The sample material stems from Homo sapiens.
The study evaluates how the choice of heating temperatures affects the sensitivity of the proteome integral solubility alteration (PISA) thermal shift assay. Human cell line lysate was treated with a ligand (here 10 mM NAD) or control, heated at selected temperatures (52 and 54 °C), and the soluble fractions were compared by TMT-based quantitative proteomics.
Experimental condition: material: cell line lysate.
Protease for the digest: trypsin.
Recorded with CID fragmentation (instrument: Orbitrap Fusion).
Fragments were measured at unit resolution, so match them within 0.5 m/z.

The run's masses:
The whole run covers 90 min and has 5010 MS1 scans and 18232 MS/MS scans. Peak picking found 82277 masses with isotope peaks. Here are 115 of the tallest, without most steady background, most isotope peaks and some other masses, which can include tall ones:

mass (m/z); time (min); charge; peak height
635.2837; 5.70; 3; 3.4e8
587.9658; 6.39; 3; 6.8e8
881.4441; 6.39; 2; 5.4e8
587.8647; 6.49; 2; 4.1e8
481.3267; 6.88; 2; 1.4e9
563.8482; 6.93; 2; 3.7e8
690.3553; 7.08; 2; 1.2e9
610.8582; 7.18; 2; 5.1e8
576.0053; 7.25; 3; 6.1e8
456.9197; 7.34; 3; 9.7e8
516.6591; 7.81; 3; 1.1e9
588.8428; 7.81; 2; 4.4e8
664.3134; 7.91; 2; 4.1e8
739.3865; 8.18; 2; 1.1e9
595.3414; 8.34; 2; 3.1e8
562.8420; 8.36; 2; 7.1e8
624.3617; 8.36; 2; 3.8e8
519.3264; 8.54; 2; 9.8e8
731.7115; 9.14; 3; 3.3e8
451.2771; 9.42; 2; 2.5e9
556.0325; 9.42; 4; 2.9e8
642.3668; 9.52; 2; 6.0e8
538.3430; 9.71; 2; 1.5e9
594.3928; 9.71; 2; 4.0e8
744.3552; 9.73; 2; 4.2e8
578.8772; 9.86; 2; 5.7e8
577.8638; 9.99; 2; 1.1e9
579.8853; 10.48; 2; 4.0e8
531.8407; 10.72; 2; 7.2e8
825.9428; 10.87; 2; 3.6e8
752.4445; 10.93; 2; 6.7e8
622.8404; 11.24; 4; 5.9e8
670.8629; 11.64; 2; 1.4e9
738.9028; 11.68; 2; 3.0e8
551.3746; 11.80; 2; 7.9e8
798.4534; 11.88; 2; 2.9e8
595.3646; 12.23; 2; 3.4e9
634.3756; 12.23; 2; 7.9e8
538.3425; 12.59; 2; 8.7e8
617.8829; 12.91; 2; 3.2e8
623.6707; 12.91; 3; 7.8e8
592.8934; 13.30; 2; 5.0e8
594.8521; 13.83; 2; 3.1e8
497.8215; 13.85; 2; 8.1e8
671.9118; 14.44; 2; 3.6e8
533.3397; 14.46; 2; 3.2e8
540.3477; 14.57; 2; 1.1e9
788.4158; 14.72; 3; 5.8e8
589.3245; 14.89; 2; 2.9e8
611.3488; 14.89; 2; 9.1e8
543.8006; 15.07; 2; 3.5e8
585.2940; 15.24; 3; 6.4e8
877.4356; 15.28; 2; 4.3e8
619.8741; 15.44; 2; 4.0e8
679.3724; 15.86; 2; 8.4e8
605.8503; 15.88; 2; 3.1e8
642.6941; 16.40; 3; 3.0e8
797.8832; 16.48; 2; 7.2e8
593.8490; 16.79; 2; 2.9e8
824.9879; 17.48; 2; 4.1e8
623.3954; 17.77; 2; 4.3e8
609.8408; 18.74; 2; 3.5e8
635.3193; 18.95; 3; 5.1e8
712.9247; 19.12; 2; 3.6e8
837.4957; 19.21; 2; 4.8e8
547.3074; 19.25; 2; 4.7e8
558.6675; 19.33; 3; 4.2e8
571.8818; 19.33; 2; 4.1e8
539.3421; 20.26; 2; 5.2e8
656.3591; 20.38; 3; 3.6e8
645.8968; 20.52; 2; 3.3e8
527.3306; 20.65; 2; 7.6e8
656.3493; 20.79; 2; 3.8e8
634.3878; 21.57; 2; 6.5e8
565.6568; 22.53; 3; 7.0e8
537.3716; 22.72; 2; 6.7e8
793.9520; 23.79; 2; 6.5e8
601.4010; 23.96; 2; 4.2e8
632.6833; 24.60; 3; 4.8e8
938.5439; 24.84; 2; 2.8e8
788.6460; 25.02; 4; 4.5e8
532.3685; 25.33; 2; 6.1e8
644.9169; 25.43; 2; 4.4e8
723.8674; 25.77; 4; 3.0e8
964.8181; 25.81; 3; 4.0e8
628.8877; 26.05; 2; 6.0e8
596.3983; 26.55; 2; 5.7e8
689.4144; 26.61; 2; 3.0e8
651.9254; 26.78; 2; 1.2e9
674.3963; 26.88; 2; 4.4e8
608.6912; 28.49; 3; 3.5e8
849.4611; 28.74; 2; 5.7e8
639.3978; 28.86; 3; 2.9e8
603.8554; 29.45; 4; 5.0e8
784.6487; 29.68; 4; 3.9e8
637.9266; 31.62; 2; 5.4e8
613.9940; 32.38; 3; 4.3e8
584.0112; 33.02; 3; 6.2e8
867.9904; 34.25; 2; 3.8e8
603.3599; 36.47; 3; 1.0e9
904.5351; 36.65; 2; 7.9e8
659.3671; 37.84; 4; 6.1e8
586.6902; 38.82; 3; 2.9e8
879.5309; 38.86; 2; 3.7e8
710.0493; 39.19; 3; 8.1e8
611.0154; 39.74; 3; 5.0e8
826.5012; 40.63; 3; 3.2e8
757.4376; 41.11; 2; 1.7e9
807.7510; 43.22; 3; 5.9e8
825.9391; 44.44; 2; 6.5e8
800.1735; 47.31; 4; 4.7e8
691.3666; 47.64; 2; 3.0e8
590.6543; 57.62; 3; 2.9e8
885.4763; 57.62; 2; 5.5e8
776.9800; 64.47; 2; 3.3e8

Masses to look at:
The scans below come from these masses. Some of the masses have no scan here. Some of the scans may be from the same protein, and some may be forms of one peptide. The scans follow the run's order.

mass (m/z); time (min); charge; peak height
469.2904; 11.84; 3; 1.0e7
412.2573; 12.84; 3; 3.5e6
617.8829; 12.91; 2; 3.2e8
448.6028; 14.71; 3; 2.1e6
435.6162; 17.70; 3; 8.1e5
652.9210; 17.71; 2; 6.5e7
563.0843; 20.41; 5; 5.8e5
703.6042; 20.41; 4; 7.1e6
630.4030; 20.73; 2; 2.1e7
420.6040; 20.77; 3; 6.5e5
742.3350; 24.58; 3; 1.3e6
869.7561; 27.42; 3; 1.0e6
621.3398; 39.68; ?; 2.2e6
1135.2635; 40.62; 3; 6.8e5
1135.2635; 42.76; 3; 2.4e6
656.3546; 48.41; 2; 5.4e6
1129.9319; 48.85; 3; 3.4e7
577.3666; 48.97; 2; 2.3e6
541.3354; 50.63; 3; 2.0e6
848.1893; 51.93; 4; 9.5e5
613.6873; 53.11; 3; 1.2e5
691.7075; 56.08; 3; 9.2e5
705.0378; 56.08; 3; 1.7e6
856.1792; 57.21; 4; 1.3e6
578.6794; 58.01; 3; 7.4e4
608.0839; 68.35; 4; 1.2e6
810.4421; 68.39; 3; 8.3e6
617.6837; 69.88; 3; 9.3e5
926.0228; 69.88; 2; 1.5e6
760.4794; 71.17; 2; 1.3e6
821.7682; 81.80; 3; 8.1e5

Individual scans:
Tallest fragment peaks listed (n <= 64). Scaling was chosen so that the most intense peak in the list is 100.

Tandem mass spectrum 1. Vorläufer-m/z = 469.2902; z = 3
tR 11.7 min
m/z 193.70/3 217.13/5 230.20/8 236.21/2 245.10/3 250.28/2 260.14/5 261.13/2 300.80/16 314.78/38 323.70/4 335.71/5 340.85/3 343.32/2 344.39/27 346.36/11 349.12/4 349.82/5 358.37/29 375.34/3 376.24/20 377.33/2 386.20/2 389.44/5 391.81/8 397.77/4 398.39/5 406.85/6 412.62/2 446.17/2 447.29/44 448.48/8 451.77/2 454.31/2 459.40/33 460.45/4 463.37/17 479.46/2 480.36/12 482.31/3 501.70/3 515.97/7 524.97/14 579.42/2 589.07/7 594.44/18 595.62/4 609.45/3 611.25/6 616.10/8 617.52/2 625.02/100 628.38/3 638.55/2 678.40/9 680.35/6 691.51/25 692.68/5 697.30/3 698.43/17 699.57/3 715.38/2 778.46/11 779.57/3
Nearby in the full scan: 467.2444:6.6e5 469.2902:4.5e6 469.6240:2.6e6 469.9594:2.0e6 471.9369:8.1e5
Matched peaks:
m/z 376.24: y1 +K(tmt)
m/z 447.29: y2 +A
m/z 594.44: y3 +F
m/z 691.51: y4 +P
m/z 346.36: y4²⁺
m/z 778.46: y5 +S
m/z 386.20: b1 +(tmt)-R
m/z 628.38: b3 +IE
m/z 314.78: b3²⁺
m/z 715.38: b4 +S
m/z 406.85: b5²⁺ +P
m/z 480.36: b6²⁺ +F
m/z 482.31: b2-NH3
m/z 698.43: b4-NH3
m/z 358.37: b4²⁺ or a1
m/z 463.37: precursor-H2O³⁺
m/z 377.33: y1+i
m/z 448.48: y2+i
m/z 595.62: y3+i
m/z 692.68: y4+i
m/z 699.57: b4-NH3+i
m/z 779.57: y5+i
Likeliest peptide: (tmt)-RIESPFAK(tmt)
How sure: 99%

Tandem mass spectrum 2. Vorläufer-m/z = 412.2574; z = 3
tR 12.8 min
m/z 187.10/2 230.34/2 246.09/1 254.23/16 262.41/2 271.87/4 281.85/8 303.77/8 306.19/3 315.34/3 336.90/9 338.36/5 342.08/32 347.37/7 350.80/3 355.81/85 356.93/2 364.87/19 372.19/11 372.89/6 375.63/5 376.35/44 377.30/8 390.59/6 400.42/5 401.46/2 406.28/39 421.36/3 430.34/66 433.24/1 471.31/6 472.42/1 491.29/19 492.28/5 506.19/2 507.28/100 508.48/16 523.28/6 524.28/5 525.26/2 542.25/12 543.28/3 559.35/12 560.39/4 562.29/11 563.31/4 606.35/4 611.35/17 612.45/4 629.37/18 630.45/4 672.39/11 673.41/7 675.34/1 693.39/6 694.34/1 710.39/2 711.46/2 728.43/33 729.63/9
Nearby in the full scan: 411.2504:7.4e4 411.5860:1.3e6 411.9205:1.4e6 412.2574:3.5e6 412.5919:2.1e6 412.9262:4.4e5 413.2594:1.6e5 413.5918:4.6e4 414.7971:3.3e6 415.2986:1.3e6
Matched peaks:
m/z 376.35: y1 +K(tmt)
m/z 507.28: y2 +M
m/z 254.23: y2²⁺
m/z 606.35: y3 +V
m/z 303.77: y3²⁺
m/z 693.39: y4 +S
m/z 347.37: y4²⁺
m/z 471.31: b2 +(tmt)-QI
m/z 542.25: b3 +A
m/z 629.37: b4 +S
m/z 315.34: b4²⁺
m/z 728.43: b5 +V
m/z 364.87: b5²⁺
m/z 430.34: b6²⁺ +M
m/z 611.35: b4-H2O
m/z 306.19: b4-H2O²⁺
m/z 710.39: b5-H2O
m/z 355.81: b5-H2O²⁺
m/z 406.28: precursor-H2O³⁺
m/z 377.30: y1+i
m/z 472.42: b2+i
m/z 543.28: b3+i
m/z 612.45: b4-H2O+i
m/z 630.45: b4+i
m/z 694.34: y4+i
Likeliest peptide: (tmt)-QIASVMK(tmt)
How sure: 99%

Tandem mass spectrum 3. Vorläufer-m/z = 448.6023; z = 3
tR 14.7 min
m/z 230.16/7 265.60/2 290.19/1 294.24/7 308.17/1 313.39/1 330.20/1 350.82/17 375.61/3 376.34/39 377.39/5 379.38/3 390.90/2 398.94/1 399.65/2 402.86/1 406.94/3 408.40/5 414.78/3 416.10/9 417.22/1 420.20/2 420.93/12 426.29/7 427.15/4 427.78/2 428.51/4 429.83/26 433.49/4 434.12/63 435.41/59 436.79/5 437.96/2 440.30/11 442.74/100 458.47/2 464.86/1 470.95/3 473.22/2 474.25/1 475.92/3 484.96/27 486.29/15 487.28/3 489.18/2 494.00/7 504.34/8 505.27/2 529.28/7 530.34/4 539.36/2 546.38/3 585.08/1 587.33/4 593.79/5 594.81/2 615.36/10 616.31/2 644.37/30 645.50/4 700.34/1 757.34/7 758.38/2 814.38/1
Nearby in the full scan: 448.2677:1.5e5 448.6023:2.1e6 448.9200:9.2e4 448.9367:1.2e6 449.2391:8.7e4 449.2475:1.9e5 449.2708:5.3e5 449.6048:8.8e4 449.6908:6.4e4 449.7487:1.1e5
Matched peaks:
m/z 376.34: y1 +K(tmt)
m/z 504.34: y3 +GA
m/z 587.33: y4 +T(-h2o)
m/z 294.24: y4²⁺
m/z 350.82: y5²⁺ +L
m/z 408.40: y6²⁺ +D
m/z 416.10: b2 +(tmt)-GE
m/z 644.37: b4 +LD
m/z 757.34: b5 +L
m/z 379.38: b5²⁺
m/z 420.93: b6²⁺ +T(-h2o)
m/z 484.96: b8²⁺ +GA
m/z 486.29: y3-H2O
m/z 440.30: b7-H2O²⁺
m/z 442.74: precursor-H2O³⁺
m/z 377.39: y1+i
m/z 417.22: b2+i
m/z 505.27: y3+i
m/z 645.50: b4+i
m/z 758.38: b5+i
Likeliest peptide: (tmt)-GELDLT(-h2o)GAK(tmt)
How sure: 90%

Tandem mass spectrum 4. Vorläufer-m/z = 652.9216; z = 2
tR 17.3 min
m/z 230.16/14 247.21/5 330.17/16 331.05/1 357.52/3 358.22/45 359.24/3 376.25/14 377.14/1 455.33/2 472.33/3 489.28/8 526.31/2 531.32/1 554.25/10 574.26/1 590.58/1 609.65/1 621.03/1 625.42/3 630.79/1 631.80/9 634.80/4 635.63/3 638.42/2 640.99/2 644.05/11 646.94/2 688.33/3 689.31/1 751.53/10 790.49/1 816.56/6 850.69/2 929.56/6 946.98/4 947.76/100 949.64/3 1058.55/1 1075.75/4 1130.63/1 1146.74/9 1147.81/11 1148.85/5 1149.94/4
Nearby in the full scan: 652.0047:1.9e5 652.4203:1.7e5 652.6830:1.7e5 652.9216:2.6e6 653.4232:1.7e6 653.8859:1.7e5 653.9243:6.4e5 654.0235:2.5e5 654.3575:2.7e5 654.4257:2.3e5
Matched peaks:
m/z 376.25: y1 +K(tmt)
m/z 489.28: y2 +L
m/z 751.53: y4 +VY
m/z 850.69: y5 +V
m/z 947.76: y6 +P
m/z 358.22: b1 +(tmt)-Q
m/z 554.25: b3 +PV
m/z 816.56: b5 +VY
m/z 929.56: b6 +L
m/z 472.33: y2-NH3
m/z 330.17: a1
m/z 526.31: a3
m/z 625.42: a4
m/z 644.05: precursor-H2O²⁺
m/z 377.14: y1+i
Likeliest peptide: (tmt)-QPVVYLK(tmt)
How sure: 95%

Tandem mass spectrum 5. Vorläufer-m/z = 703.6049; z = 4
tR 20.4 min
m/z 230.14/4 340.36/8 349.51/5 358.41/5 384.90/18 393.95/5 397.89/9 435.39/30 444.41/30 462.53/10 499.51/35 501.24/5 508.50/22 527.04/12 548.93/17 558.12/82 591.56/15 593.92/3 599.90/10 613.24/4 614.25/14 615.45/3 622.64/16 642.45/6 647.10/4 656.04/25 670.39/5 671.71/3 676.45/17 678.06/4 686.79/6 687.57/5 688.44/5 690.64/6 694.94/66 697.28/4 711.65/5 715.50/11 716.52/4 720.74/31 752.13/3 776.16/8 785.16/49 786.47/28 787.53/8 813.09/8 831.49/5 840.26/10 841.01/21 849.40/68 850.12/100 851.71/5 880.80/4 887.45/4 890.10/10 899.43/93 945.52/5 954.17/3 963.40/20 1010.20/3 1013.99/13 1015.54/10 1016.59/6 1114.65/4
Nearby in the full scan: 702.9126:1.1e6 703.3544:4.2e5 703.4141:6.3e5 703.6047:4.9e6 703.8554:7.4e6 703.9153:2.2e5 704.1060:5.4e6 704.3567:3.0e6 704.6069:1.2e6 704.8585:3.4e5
Matched peaks:
m/z 340.36: y3²⁺ +FRK(tmt)
m/z 397.89: y4²⁺ +D
m/z 462.53: y5²⁺ +E
m/z 527.04: y6²⁺ +E
m/z 591.56: y7²⁺ +E
m/z 656.04: y8²⁺ +E
m/z 720.74: y9²⁺ +E
m/z 785.16: y10²⁺ +E
m/z 849.40: y11²⁺ +E
m/z 599.90: y12³⁺ +V
m/z 963.40: y13²⁺ +Q
m/z 501.24: b3 +(tmt)-AAE
m/z 614.25: b4 +L
m/z 715.50: b5 +T
m/z 786.47: b6 +A
m/z 887.45: b7 +T
m/z 444.41: b7²⁺
m/z 1015.54: b8 +Q
m/z 508.50: b8²⁺
m/z 1114.65: b9 +V
m/z 558.12: b9²⁺
m/z 622.64: b10²⁺ +E
m/z 890.10: y12-H2O²⁺
m/z 716.52: b5+i
m/z 787.53: b6+i
m/z 1016.59: b8+i
Likeliest peptide: (tmt)-AAELTATQVEEEEEEEDFRK(tmt)
How sure: 99%

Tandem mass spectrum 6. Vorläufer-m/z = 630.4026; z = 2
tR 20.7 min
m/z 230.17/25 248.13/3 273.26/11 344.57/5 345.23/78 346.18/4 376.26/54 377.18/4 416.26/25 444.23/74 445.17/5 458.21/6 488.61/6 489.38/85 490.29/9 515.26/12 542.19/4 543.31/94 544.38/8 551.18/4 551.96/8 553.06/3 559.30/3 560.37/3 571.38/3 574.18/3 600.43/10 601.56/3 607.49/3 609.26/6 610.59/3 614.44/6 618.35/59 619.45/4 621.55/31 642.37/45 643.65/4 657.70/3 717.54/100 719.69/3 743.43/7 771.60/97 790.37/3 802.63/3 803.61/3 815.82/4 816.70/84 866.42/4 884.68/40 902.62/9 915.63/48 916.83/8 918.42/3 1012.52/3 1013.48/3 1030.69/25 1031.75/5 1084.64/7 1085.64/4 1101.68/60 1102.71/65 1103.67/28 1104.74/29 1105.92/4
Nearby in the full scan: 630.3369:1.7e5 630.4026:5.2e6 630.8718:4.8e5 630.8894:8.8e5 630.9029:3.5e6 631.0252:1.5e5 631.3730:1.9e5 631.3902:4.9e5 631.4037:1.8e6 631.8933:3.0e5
Matched peaks:
m/z 376.26: y1 +K(tmt)
m/z 489.38: y2 +L
m/z 618.35: y3 +E
m/z 717.54: y4 +V
m/z 816.70: y5 +V
m/z 915.63: y6 +V
m/z 345.23: b1 +(tmt)-D
m/z 444.23: b2 +V
m/z 543.31: b3 +V
m/z 642.37: b4 +V
m/z 771.60: b5 +E
m/z 884.68: b6 +L
m/z 600.43: y3-H2O
m/z 416.26: a2
m/z 515.26: a3
m/z 614.44: a4
m/z 743.43: a5
m/z 621.55: precursor-H2O²⁺
m/z 377.18: y1+i
m/z 445.17: b2+i
m/z 490.29: y2+i
m/z 544.38: b3+i
m/z 601.56: y3-H2O+i
m/z 619.45: y3+i
m/z 916.83: y6+i
Likeliest peptide: (tmt)-DVVVELK(tmt)
How sure: 99%

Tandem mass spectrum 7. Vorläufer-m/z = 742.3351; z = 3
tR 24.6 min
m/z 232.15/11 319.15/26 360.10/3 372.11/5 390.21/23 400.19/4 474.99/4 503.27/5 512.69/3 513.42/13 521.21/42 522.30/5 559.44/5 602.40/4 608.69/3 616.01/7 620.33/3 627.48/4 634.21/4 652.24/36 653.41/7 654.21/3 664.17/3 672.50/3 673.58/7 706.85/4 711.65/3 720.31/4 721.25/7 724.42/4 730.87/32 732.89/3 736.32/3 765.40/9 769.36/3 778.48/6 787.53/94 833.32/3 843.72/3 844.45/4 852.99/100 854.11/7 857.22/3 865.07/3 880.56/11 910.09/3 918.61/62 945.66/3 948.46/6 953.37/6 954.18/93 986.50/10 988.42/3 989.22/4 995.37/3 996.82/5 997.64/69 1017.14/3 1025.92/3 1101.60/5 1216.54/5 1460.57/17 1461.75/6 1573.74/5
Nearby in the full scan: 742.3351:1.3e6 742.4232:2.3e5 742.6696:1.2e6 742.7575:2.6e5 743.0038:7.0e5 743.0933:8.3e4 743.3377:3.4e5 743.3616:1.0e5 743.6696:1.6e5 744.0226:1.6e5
Matched peaks:
m/z 232.15: y2 +GR
m/z 319.15: y3 +S
m/z 390.21: y4 +A
m/z 521.21: y5 +M
m/z 652.24: y6 +M
m/z 765.40: y7 +L
m/z 880.56: y8 +D
m/z 620.33: y11²⁺ +DDE
m/z 400.19: b2 +(tmt)-GI
m/z 513.42: b3 +I
m/z 627.48: b4 +N
m/z 986.50: b7 +DDE
m/z 1101.60: b8 +D
m/z 1216.54: b9 +D
m/z 608.69: b9²⁺
m/z 1460.57: b11 +ED
m/z 730.87: b11²⁺
m/z 1573.74: b12 +L
m/z 787.53: b12²⁺
m/z 852.99: b13²⁺ +M
m/z 918.61: b14²⁺ +M
m/z 954.18: b15²⁺ +A
m/z 997.64: b16²⁺ +S
m/z 1025.92: b17²⁺ +G
m/z 503.27: y5-H2O
m/z 634.21: y6-H2O
m/z 724.42: b5-H2O
m/z 778.48: b12-H2O²⁺
m/z 988.42: b16-H2O²⁺
m/z 522.30: y5+i
m/z 653.41: y6+i
m/z 1461.75: b11+i
Likeliest peptide: (tmt)-GIINDDEDDEDLMMASGR
How sure: 99%

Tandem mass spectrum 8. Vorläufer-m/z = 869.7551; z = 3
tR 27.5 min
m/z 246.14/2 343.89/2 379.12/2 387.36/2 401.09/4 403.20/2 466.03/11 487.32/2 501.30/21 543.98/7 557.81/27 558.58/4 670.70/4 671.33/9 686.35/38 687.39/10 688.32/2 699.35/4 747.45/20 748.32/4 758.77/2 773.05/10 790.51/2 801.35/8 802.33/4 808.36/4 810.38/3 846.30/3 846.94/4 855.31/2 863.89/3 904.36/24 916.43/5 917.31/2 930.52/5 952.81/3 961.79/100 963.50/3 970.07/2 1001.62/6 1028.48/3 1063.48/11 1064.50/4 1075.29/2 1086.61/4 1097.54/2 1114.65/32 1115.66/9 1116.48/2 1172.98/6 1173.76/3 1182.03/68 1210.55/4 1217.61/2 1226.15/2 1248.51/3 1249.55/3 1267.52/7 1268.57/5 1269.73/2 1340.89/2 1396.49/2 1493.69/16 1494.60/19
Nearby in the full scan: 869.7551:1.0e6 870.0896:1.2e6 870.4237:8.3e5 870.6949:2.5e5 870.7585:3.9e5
Matched peaks:
m/z 246.14: y2 +AR
m/z 686.35: y6
m/z 343.89: y6²⁺
m/z 801.35: y7 +D
m/z 916.43: y8 +D
m/z 1063.48: y9 +F
m/z 1210.55: y10 +F
m/z 1267.52: y11 +G
m/z 1396.49: y12 +E
m/z 1493.69: y13 +P
m/z 747.45: y13²⁺
m/z 930.52: b6
m/z 466.03: b6²⁺
m/z 1001.62: b7 +A
m/z 501.30: b7²⁺
m/z 1114.65: b8 +L
m/z 557.81: b8²⁺
m/z 671.33: b10²⁺ +PE
m/z 773.05: b12²⁺ +GF
m/z 961.79: b15²⁺ +FDD
m/z 1182.03: b19²⁺
m/z 1097.54: b8-NH3
m/z 487.32: a2
m/z 1086.61: a8
m/z 904.36: y16²⁺ or b14²⁺
m/z 687.39: y6+i
m/z 802.33: y7+i
m/z 917.31: y8+i
m/z 1064.50: y9+i
m/z 1115.66: b8+i
m/z 1268.57: y11+i
Likeliest peptide: (tmt)-RENTAEALPEGFFDDPEVDAR
How sure: 99%

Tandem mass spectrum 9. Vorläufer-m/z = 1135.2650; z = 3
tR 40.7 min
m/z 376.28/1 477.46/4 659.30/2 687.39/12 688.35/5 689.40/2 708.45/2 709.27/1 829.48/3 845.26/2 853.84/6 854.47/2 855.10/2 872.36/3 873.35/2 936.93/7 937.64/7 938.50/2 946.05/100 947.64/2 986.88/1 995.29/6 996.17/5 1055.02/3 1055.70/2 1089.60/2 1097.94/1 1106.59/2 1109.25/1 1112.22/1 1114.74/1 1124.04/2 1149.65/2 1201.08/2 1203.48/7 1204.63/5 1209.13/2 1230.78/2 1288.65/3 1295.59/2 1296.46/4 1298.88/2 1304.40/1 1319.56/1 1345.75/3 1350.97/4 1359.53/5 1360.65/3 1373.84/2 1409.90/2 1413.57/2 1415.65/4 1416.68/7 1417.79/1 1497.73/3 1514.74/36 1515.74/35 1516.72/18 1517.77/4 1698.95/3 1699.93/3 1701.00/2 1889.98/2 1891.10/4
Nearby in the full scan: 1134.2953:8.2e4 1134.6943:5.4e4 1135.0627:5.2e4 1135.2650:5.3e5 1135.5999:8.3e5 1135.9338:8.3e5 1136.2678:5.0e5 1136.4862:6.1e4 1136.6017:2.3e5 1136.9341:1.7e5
Matched peaks:
m/z 477.46: y2 +TK(tmt)
m/z 687.39: y4 +PI
m/z 872.36: y6 +GQ
m/z 1149.65: y8 +YN
m/z 1889.98: y15
m/z 995.29: y16²⁺ +V
m/z 1288.65: y22²⁺
m/z 659.30: b4
m/z 829.48: b6 +GL
m/z 1415.65: b12
m/z 1698.95: b15 +VPS
m/z 1055.02: b19²⁺
m/z 854.47: y6-H2O
m/z 1497.73: b13-NH3
m/z 1514.74: b13 or b27²⁺
m/z 1699.93: b15+i
Likeliest peptide: (tmt)-MGQLGLGNQTDAVPSPAQIM(ox)YNGQPITK(tmt)
How sure: 90%

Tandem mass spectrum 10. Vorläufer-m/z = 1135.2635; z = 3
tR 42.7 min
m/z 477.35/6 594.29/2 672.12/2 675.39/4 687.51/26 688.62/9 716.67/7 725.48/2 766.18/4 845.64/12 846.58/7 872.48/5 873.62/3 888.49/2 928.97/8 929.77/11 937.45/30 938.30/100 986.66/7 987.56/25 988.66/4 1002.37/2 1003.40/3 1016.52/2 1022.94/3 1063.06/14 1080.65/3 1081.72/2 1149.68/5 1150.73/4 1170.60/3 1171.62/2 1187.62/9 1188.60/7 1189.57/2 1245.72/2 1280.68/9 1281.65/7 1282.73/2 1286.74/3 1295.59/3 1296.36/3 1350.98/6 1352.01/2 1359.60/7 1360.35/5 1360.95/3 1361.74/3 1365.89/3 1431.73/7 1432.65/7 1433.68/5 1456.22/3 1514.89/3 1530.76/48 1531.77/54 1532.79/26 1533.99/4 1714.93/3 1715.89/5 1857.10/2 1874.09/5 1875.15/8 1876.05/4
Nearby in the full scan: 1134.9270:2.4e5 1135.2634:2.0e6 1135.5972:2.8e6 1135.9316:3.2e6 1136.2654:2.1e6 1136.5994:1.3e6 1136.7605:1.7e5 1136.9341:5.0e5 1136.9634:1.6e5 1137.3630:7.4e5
Same precursor as scan 9, but 2 min later. A modification may sit on another residue here, which would move the fragments between the two sites. Recurring here: scan 9's y2, y4, y6 and y8.
Matched peaks:
m/z 477.35: y2 +TK(tmt)
m/z 687.51: y4 +PI
m/z 872.48: y6 +GQ
m/z 986.66: y7 +N
m/z 1149.68: y8 +Y
m/z 1280.68: y9 +M
m/z 1874.09: y15
m/z 937.45: y15²⁺
m/z 675.39: b4
m/z 1016.52: b8
m/z 1245.72: b10 +QT
m/z 1431.73: b12 +DA
m/z 1530.76: b13 +V
m/z 1714.93: b15 +PS
m/z 845.64: y13²⁺ or b6
m/z 688.62: y4+i
m/z 873.62: y6+i
m/z 1150.73: y8+i
m/z 1281.65: y9+i
m/z 1432.65: b12+i
m/z 1531.77: b13+i
Likeliest peptide: (tmt)-M(ox)GQLGLGNQTDAVPSPAQIMYNGQPITK(tmt)
How sure: 99%

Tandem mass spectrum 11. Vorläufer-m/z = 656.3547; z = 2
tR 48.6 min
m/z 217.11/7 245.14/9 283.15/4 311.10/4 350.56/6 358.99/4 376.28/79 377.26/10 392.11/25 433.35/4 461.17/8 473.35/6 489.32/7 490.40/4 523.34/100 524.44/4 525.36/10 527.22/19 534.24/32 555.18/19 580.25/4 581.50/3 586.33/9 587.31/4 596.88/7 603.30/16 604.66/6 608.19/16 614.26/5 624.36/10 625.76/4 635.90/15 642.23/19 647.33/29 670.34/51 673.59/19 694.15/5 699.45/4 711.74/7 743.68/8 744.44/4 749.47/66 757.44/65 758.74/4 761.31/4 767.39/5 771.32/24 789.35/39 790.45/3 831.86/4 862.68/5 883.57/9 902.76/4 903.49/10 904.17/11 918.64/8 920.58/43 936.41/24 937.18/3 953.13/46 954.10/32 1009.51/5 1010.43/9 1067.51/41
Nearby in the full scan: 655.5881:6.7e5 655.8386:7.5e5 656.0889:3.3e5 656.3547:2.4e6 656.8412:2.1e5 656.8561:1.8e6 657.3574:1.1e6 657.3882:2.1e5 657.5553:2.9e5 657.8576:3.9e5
Matched peaks:
m/z 376.28: y1 +K(tmt)
m/z 523.34: y2 +F
m/z 670.34: y3 +F
m/z 757.44: y4 +S
m/z 920.58: y5 +Y
m/z 1067.51: y6 +F
m/z 534.24: y6²⁺
m/z 245.14: b2 +ML
m/z 392.11: b3 +F
m/z 555.18: b4 +Y
m/z 642.23: b5 +S
m/z 789.35: b6 +F
m/z 936.41: b7 +F
m/z 903.49: y5-NH3
m/z 525.36: y6-H2O²⁺
m/z 771.32: b6-H2O
m/z 217.11: a2
m/z 527.22: a4
m/z 614.26: a5
m/z 761.31: a6
m/z 647.33: precursor-H2O²⁺
m/z 377.26: y1+i
m/z 524.44: y2+i
m/z 790.45: b6+i
Likeliest peptide: MLFYSFFK(tmt)
How sure: 99%

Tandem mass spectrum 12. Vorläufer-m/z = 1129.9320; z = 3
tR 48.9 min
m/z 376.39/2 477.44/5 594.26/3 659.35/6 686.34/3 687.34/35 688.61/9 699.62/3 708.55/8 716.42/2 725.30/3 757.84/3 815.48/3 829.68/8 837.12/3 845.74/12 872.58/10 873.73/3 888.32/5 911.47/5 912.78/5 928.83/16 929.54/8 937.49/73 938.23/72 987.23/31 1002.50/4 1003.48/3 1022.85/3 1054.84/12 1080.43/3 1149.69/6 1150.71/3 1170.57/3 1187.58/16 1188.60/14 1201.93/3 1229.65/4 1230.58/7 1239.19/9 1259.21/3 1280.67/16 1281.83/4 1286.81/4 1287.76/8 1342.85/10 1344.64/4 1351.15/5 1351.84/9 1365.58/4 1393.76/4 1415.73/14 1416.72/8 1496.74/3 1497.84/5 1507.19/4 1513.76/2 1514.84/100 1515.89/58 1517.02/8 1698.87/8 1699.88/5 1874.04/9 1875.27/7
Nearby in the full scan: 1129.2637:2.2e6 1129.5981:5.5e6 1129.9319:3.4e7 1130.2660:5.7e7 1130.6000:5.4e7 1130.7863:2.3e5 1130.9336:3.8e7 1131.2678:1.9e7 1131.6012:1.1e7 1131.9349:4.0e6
Against scan 10, the neutral mass is about 15.99 Da lighter. The peaks in common include that scan's y2, y4, y6, y8, y9, y15 and y15²⁺. Shifted by that mass: scan 10's b4 to 659.35, b10 to 1229.65, b12 to 1415.73, b13 to 1514.84, b15 to 1698.87.
Matched peaks:
m/z 376.39: y1 +K(tmt)
m/z 477.44: y2 +T
m/z 687.34: y4 +PI
m/z 815.48: y5 +Q
m/z 872.58: y6 +G
m/z 1149.69: y8 +YN
m/z 1280.67: y9 +M
m/z 1393.76: y10 +I
m/z 845.74: y13²⁺ +PAQ
m/z 1874.04: y15 +PS
m/z 937.49: y15²⁺
m/z 987.23: y16²⁺ +V
m/z 1022.85: y17²⁺ +A
m/z 659.35: b4
m/z 716.42: b5 +G
m/z 829.68: b6 +L
m/z 1229.65: b10
m/z 1344.64: b11 +D
m/z 1415.73: b12 +A
m/z 708.55: b12²⁺
m/z 1514.84: b13 +V
m/z 1698.87: b15 +PS
m/z 1054.84: b19²⁺
m/z 1351.15: b24²⁺
m/z 1496.74: b13-H2O
m/z 928.83: y15-H2O²⁺ or y15-NH3²⁺
m/z 873.73: y6+i
m/z 1150.71: y8+i
m/z 1281.83: y9+i
m/z 1416.72: b12+i
m/z 1515.89: b13+i
m/z 1699.88: b15+i
Likeliest peptide: (tmt)-MGQLGLGNQTDAVPSPAQIMYNGQPITK(tmt)
How sure: 99%

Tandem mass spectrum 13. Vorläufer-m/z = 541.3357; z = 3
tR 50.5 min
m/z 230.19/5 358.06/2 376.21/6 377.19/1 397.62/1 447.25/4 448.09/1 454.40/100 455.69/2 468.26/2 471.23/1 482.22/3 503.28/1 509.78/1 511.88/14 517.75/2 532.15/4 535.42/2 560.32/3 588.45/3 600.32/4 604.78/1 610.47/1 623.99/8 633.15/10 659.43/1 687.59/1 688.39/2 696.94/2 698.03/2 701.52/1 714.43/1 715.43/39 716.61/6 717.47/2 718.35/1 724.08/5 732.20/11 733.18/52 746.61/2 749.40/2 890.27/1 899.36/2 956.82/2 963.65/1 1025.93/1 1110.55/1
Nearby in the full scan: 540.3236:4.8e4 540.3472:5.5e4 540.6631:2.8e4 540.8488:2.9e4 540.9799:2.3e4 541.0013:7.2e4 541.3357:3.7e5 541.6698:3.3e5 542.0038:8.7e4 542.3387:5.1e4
Matched peaks: none
Likeliest peptide: not identified

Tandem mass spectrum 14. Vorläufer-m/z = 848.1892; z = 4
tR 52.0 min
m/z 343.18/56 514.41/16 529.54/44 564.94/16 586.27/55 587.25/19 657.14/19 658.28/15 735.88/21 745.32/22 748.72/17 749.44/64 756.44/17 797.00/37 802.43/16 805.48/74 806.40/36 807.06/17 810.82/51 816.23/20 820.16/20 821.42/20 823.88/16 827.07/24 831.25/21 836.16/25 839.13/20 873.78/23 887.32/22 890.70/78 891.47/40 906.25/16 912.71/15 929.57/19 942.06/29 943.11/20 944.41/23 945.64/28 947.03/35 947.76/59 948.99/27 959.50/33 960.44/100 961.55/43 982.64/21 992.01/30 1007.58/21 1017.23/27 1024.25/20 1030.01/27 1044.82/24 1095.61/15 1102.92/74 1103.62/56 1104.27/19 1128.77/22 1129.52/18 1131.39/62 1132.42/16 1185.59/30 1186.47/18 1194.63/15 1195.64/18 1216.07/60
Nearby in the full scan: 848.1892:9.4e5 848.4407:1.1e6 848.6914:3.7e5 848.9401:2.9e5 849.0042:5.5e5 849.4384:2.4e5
Matched peaks:
m/z 343.18: y3 +PAR
m/z 586.27: y5 +GW
m/z 756.44: y7 +VA
m/z 890.70: y18²⁺
m/z 947.03: y19²⁺ +L
m/z 1102.92: y22²⁺ +PDV
m/z 1131.39: y23²⁺ +G
m/z 745.32: b5
m/z 960.44: b8 +AGS
m/z 1185.59: b11 +PAG
m/z 587.25: y5+i
m/z 961.55: b8+i
m/z 1186.47: b11+i
Likeliest peptide: (tmt)-TLDGEAGSPAGPDVLPTDGQAAAAQLVAGWPAR with an M+1 precursor
How sure: 90%

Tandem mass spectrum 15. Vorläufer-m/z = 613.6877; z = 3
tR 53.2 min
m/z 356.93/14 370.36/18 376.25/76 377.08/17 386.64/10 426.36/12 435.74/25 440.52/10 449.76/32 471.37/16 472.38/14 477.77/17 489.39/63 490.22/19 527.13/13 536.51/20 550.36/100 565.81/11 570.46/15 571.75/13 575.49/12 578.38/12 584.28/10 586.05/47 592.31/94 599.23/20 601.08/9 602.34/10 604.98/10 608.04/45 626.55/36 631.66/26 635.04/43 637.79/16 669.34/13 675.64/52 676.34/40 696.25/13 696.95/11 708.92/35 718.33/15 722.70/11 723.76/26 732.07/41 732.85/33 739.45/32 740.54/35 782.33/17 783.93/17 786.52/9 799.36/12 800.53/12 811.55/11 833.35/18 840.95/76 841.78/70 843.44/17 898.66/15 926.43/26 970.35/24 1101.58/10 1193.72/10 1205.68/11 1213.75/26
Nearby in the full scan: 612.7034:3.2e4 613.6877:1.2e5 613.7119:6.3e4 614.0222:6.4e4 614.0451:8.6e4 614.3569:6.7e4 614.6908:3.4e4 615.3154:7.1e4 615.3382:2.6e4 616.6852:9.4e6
Matched peaks:
m/z 570.46: y4
m/z 669.34: y5 +V
m/z 740.54: y6 +A
m/z 926.43: y8 +GE
m/z 1193.72: y11 +PGL
m/z 732.07: y13²⁺ +RL
m/z 800.53: b5
m/z 550.36: b8²⁺ +LGE
m/z 586.05: b9²⁺ +A
m/z 708.92: b11²⁺ +VF
m/z 833.35: b13²⁺ +FT
m/z 626.55: b10-H2O²⁺
m/z 782.33: b12²⁺ or b5-H2O
m/z 608.04: precursor-H2O³⁺
Likeliest peptide: (tmt)-FRLPGLGEAVFFTR
How sure: 99%

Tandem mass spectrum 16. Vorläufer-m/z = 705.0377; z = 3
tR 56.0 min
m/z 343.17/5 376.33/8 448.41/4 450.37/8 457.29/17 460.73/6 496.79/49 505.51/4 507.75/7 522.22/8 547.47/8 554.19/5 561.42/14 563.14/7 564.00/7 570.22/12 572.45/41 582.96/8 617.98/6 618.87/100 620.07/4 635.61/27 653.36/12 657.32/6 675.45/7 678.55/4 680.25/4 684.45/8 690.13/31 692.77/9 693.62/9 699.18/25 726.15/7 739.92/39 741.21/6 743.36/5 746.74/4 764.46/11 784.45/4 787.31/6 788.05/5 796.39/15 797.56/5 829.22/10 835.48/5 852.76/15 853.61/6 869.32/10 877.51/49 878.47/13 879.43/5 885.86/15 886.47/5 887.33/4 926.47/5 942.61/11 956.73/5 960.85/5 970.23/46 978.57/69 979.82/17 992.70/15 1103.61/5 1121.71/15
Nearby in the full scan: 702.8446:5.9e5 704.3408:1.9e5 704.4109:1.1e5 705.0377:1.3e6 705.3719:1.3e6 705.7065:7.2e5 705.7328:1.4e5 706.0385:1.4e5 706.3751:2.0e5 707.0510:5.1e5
Matched peaks:
m/z 522.22: y4
m/z 764.46: y6 +EI
m/z 877.51: y7 +L
m/z 496.79: y8²⁺ +D
m/z 829.22: y14²⁺
m/z 885.86: y15²⁺ +N
m/z 457.29: b2 +(tmt)-LN
m/z 653.36: b4 +PV
m/z 618.87: b9²⁺
m/z 675.45: b10²⁺ +L
m/z 739.92: b11²⁺ +E
m/z 796.39: b12²⁺ +I
m/z 970.23: b15²⁺ +IFS
m/z 561.42: y9²⁺ or b8²⁺
m/z 635.61: y5 or b4-H2O
m/z 992.70: y8 or b7
m/z 1121.71: y9 or b8
m/z 699.18: precursor-H2O³⁺
m/z 878.47: y7+i
Likeliest peptide: (tmt)-LNPVTTDEDLEIIFSR with a sodium ion in place of a proton (+21.982 Da) (unlocalised)
How sure: 90%

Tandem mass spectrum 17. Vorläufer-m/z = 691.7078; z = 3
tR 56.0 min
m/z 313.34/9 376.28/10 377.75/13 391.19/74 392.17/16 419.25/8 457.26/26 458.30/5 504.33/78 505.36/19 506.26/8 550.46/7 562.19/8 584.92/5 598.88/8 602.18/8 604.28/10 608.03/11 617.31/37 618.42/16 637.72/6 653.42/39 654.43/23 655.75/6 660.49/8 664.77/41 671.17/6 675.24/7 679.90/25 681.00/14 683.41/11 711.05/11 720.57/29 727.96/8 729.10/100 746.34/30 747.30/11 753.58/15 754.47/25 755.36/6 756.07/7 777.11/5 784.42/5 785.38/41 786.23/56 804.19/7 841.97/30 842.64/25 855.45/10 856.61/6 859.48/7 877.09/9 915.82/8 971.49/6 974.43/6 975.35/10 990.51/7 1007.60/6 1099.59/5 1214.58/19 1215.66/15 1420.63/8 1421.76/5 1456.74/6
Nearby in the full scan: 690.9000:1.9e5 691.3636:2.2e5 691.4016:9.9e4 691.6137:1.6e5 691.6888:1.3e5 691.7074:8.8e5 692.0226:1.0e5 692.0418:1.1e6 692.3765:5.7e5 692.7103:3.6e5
Matched peaks:
m/z 391.19: y3 +FS(-h2o)R
m/z 504.33: y4 +I
m/z 617.31: y5 +I
m/z 746.34: y6 +E
m/z 859.48: y7 +L
m/z 974.43: y8 +D
m/z 660.49: y11²⁺ +TDE
m/z 1420.63: y12 +T
m/z 711.05: y12²⁺
m/z 457.26: b2 +(tmt)-LN
m/z 653.42: b4 +PV
m/z 754.47: b5 +T
m/z 377.75: b5²⁺
m/z 855.45: b6 +T
m/z 1099.59: b8 +DE
m/z 550.46: b8²⁺
m/z 1214.58: b9 +D
m/z 608.03: b9²⁺
m/z 664.77: b10²⁺ +L
m/z 1456.74: b11 +E
m/z 729.10: b11²⁺
m/z 785.38: b12²⁺ +I
m/z 841.97: b13²⁺ +I
m/z 915.82: b14²⁺ +F
m/z 598.88: b9-H2O²⁺
m/z 392.17: y3+i
m/z 458.30: b2+i
m/z 505.36: y4+i
m/z 618.42: y5+i
m/z 747.30: y6+i
m/z 755.36: b5+i
m/z 856.61: b6+i
m/z 1215.66: b9+i
m/z 1421.76: y12+i
Likeliest peptide: (tmt)-LNPVTTDEDLEIIFS(-h2o)R
How sure: 85%

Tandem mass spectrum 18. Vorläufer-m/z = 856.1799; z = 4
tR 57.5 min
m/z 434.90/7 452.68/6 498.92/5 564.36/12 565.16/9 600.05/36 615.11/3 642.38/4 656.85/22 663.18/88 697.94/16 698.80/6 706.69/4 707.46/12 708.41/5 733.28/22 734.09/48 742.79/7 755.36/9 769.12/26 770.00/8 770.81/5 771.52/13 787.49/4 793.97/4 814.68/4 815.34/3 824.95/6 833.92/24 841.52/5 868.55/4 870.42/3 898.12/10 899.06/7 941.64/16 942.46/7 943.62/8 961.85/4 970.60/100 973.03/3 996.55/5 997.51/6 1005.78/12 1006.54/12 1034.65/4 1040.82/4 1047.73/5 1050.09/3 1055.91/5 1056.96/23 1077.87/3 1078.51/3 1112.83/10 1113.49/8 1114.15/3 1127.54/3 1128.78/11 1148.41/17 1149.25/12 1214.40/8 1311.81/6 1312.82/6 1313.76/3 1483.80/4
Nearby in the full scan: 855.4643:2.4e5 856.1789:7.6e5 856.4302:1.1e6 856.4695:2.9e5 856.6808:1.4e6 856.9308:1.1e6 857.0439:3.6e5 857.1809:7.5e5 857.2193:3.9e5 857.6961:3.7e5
Matched peaks:
m/z 452.68: y7²⁺
m/z 663.18: y11²⁺
m/z 769.12: y13²⁺ +PD
m/z 898.12: y15²⁺ +EE
m/z 941.64: y16²⁺ +S
m/z 1005.78: y18²⁺ +AG
m/z 1055.91: y19²⁺ +T
m/z 1112.83: y20²⁺ +I
m/z 1148.41: y21²⁺ +A
m/z 642.38: b4
m/z 755.36: b5 +L
m/z 868.55: b6 +L
m/z 996.55: b7 +Q
m/z 1127.54: b8 +M
m/z 564.36: b8²⁺
m/z 600.05: b9²⁺ +A
m/z 1311.81: b10 +I
m/z 1483.80: b12 +TA
m/z 814.68: b14²⁺ +GS
m/z 943.62: b16²⁺ +EE
m/z 1113.49: y9-NH3
m/z 1312.82: b10+i
Likeliest peptide: (tmt)-NLQGLLQMAITAGSEEPDPPPEPMSEERR
How sure: 99%

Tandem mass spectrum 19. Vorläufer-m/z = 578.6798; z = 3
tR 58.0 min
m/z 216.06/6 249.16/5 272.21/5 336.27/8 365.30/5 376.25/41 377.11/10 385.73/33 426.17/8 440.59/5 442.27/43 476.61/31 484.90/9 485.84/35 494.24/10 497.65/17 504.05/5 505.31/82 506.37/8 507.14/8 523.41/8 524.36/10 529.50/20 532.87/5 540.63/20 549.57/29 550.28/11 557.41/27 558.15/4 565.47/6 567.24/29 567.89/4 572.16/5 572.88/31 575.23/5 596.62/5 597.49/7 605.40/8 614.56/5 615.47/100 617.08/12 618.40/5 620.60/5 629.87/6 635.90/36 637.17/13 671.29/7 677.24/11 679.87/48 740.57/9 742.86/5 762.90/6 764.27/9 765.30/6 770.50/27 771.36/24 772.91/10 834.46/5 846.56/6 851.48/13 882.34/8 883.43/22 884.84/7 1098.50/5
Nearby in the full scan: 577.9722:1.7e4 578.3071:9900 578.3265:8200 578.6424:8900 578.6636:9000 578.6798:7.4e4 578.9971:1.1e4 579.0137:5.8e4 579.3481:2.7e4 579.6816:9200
Matched peaks:
m/z 376.25: y1 +K(tmt)
m/z 505.31: y2 +E
m/z 764.27: y4 +QM
m/z 851.48: y5 +S
m/z 426.17: y5²⁺
m/z 770.50: b5
m/z 385.73: b5²⁺
m/z 883.43: b6 +L
m/z 442.27: b6²⁺
m/z 485.84: b7²⁺ +S
m/z 550.28: b8²⁺ +Q
m/z 615.47: b9²⁺ +M
m/z 679.87: b10²⁺ +E
m/z 618.40: y3-H2O
m/z 834.46: y5-NH3
m/z 523.41: y7-H2O²⁺
m/z 572.88: precursor-H2O³⁺
m/z 377.11: y1+i
m/z 506.37: y2+i
Likeliest peptide: (tmt)-SILQVLSQMEK(tmt)
How sure: 99%

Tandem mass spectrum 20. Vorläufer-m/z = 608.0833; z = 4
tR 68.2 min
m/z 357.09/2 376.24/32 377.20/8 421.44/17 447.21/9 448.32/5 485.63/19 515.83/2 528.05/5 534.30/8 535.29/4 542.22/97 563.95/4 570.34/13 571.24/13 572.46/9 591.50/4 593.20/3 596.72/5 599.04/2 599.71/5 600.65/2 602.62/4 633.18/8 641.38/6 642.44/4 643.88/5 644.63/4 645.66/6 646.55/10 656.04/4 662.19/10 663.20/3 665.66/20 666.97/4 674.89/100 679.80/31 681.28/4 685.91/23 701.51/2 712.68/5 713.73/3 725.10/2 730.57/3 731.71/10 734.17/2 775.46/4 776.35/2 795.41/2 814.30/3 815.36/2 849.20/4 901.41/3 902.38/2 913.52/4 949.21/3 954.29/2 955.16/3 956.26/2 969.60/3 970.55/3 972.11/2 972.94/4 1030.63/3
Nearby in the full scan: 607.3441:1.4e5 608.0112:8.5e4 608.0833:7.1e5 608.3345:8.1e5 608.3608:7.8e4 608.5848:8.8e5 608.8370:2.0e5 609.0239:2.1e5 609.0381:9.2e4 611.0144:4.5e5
Matched peaks:
m/z 376.24: y1 +K(tmt)
m/z 447.21: y2 +A
m/z 534.30: y3 +S
m/z 641.38: b4
m/z 421.44: b6²⁺ +AE
m/z 969.60: b7 +Q
m/z 570.34: b9²⁺ +LG
m/z 643.88: b10²⁺ +F
m/z 377.20: y1+i
m/z 535.29: y3+i
Likeliest peptide: (tmt)-GQLLAEQLGFDFFEASAK(tmt)
How sure: 90%

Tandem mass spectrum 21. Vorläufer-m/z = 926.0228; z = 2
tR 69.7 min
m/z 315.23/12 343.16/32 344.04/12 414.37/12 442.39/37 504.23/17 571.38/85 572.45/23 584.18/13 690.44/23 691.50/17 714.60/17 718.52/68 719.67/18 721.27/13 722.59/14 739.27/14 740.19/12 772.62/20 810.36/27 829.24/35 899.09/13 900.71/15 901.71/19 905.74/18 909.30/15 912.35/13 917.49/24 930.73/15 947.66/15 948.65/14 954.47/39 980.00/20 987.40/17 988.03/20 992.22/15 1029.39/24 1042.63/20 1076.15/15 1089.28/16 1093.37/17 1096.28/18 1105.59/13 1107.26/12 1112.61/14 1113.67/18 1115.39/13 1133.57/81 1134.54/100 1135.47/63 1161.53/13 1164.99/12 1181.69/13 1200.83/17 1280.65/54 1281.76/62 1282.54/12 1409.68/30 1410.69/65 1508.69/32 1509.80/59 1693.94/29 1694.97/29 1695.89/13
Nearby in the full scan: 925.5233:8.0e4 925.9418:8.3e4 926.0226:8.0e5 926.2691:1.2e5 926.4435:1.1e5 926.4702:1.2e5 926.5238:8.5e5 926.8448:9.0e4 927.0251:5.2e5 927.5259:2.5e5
Matched peaks:
m/z 739.27: y5
m/z 810.36: y6 +A
m/z 1133.57: y9 +PLL
m/z 1280.65: y10 +F
m/z 1409.68: y11 +E
m/z 1508.69: y12 +V
m/z 343.16: b1 +(tmt)-L
m/z 442.39: b2 +V
m/z 571.38: b3 +E
m/z 718.52: b4 +F
m/z 1112.61: b8
m/z 721.27: y5-H2O
m/z 1181.69: b9-H2O
m/z 315.23: a1
m/z 414.37: a2
m/z 690.44: a4
m/z 572.45: b3+i
m/z 719.67: b4+i
Likeliest peptide: (tmt)-LVEFPLLASWYQR
How sure: 99%

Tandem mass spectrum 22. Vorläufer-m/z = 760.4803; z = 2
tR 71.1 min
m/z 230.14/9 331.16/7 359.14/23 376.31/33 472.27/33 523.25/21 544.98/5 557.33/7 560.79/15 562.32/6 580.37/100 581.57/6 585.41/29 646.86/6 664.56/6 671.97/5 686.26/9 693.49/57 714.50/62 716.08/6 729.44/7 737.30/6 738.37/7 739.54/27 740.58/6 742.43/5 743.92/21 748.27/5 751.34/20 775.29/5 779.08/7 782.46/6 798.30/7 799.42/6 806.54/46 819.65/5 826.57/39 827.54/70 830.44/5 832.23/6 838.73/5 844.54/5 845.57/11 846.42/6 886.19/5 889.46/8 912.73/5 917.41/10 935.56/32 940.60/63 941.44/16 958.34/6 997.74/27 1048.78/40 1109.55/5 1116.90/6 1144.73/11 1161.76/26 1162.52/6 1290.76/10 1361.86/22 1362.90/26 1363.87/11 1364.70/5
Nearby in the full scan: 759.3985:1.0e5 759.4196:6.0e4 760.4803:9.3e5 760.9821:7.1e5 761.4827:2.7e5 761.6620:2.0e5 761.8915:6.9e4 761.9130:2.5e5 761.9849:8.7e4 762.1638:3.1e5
Matched peaks:
m/z 376.31: y1 +K(tmt)
m/z 523.25: y2 +F
m/z 580.37: y3 +G
m/z 693.49: y4 +L
m/z 806.54: y5 +L
m/z 935.56: y6 +E
m/z 1048.78: y7 +L
m/z 1161.76: y8 +L
m/z 359.14: b1 +(tmt)-E
m/z 472.27: b2 +L
m/z 585.41: b3 +L
m/z 714.50: b4 +E
m/z 827.54: b5 +L
m/z 940.60: b6 +L
m/z 997.74: b7 +G
m/z 1144.73: b8 +F
m/z 562.32: y3-H2O
m/z 331.16: a1
m/z 557.33: a3
m/z 751.34: precursor-H2O²⁺
m/z 941.44: b6+i
Likeliest peptide: (tmt)-ELLELLGFK(tmt)
How sure: 99%

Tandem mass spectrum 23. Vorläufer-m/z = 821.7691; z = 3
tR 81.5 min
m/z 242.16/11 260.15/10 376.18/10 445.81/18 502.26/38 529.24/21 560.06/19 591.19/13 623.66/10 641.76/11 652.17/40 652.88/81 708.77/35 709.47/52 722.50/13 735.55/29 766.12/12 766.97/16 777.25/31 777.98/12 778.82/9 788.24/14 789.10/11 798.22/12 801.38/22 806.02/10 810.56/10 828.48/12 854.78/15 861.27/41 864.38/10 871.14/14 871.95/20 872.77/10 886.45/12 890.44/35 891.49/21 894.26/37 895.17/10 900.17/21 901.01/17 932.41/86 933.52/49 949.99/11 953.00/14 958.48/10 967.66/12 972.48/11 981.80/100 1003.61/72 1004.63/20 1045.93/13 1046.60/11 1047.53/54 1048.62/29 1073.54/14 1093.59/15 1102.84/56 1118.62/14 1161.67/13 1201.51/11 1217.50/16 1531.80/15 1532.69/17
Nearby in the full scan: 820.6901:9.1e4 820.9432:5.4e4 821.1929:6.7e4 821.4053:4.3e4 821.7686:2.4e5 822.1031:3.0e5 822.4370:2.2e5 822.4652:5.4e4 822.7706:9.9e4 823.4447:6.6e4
Matched peaks:
m/z 260.15: y2 +QL
m/z 502.26: y4 +EI
m/z 722.50: y6 +GY
m/z 932.41: y8 +PL
m/z 1047.53: y9 +D
m/z 1217.50: y11 +GL
m/z 777.25: b5
m/z 890.44: b6 +L
m/z 1003.61: b7 +L
m/z 1118.62: b8 +D
m/z 652.17: b10²⁺ +QG
m/z 708.77: b11²⁺ +L
m/z 1531.80: b12 +D
m/z 871.95: b14²⁺ +PL
m/z 900.17: b15²⁺ +G
m/z 981.80: b16²⁺ +Y
m/z 1045.93: b17²⁺ +E
m/z 1102.84: b18²⁺ +I
m/z 242.16: y2-H2O
m/z 806.02: b13-H2O²⁺
m/z 972.48: b16-H2O²⁺
m/z 1093.59: b18-H2O²⁺
m/z 891.49: b6+i
m/z 933.52: y8+i
m/z 1004.63: b7+i
m/z 1048.62: y9+i
m/z 1532.69: b12+i
Likeliest peptide: (tmt)-ESSLMLLDQGLDPLGYEIQL
How sure: 99%

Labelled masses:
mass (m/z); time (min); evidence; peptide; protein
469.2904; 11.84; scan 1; (tmt)-RIESPFAK(tmt); ZNF830
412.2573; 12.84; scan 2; (tmt)-QIASVMK(tmt); GOT1
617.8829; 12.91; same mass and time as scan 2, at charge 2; (tmt)-QIASVMK(tmt); GOT1
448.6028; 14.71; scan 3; (tmt)-GELDLT(-h2o)GAK(tmt); GTF2F2
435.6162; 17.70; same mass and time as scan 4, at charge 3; (tmt)-QPVVYLK(tmt); GTF2F2
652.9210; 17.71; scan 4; (tmt)-QPVVYLK(tmt); GTF2F2
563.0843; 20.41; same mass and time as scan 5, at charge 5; (tmt)-AAELTATQVEEEEEEEDFRK(tmt); WDHD1
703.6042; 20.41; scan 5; (tmt)-AAELTATQVEEEEEEEDFRK(tmt); WDHD1
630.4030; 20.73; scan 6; (tmt)-DVVVELK(tmt); LSM2
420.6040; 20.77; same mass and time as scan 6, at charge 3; (tmt)-DVVVELK(tmt); LSM2
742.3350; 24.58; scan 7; (tmt)-GIINDDEDDEDLMMASGR; WDHD1
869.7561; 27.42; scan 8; (tmt)-RENTAEALPEGFFDDPEVDAR; ZNF830
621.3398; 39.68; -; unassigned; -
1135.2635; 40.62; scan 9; (tmt)-MGQLGLGNQTDAVPSPAQIM(ox)YNGQPITK(tmt); RCC2
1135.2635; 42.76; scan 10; (tmt)-M(ox)GQLGLGNQTDAVPSPAQIMYNGQPITK(tmt); RCC2
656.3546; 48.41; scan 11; MLFYSFFK(tmt); LSM2
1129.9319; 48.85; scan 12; (tmt)-MGQLGLGNQTDAVPSPAQIMYNGQPITK(tmt); RCC2
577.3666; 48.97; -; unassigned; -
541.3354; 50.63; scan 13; unassigned; -
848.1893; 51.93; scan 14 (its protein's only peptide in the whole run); (tmt)-TLDGEAGSPAGPDVLPTDGQAAAAQLVAGWPAR with an M+1 precursor; DAB2IP (rests on one peptide)
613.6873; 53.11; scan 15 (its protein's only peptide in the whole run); (tmt)-FRLPGLGEAVFFTR; ATG9A (rests on one peptide)
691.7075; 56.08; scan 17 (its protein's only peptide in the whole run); (tmt)-LNPVTTDEDLEIIFS(-h2o)R; PPIL4 (rests on one peptide)
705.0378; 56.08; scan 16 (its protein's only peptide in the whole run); (tmt)-LNPVTTDEDLEIIFSR + a sodium ion in place of a proton (+21.982 Da) (site open); PPIL4 (rests on one peptide)
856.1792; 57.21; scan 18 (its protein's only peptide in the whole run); (tmt)-NLQGLLQMAITAGSEEPDPPPEPMSEERR; HSPBP1 (rests on one peptide)
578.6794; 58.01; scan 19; (tmt)-SILQVLSQMEK(tmt); GOT1
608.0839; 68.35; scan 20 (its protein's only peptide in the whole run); (tmt)-GQLLAEQLGFDFFEASAK(tmt); RAB3B (rests on one peptide)
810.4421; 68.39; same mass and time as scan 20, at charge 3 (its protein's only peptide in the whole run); (tmt)-GQLLAEQLGFDFFEASAK(tmt); RAB3B (rests on one peptide)
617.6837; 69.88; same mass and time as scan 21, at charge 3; (tmt)-LVEFPLLASWYQR; GSTCD
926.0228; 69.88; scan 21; (tmt)-LVEFPLLASWYQR; GSTCD
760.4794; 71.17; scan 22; (tmt)-ELLELLGFK(tmt); GSTCD
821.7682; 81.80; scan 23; (tmt)-ESSLMLLDQGLDPLGYEIQL; NUP107

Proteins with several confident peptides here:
- Scans 1 and 8: 2 peptides of Zinc finger protein 830 (ZNF830, Q96NB3). These scans cover residues 37-44 and 239-259 of its 372 residues.
- Scans 2 and 19: 2 peptides of Aspartate aminotransferase, cytoplasmic (GOT1, P17174). These scans cover residues 208-214 and 280-290 of its 413 residues.
- Scans 3 and 4: 2 peptides of General transcription factor IIF subunit 2 (GTF2F2, P13984). These scans cover residues 5-13 and 208-214 of its 249 residues.
- Scans 5 and 7: 2 peptides of WD repeat and HMG-box DNA-binding protein 1 (WDHD1, O75717). These scans cover residues 352-369 and 820-839 of its 1129 residues.
- Scans 6 and 11: 2 peptides of U6 snRNA-associated Sm-like protein LSm2 (LSM2, Q9Y333). These scans cover residues 1-8 and 14-20 of its 95 residues.
- Scans 21 and 22: 2 peptides of Glutathione S-transferase C-terminal domain-containing protein (GSTCD, Q8NEC7). These scans cover residues 125-133 and 309-321 of its 633 residues.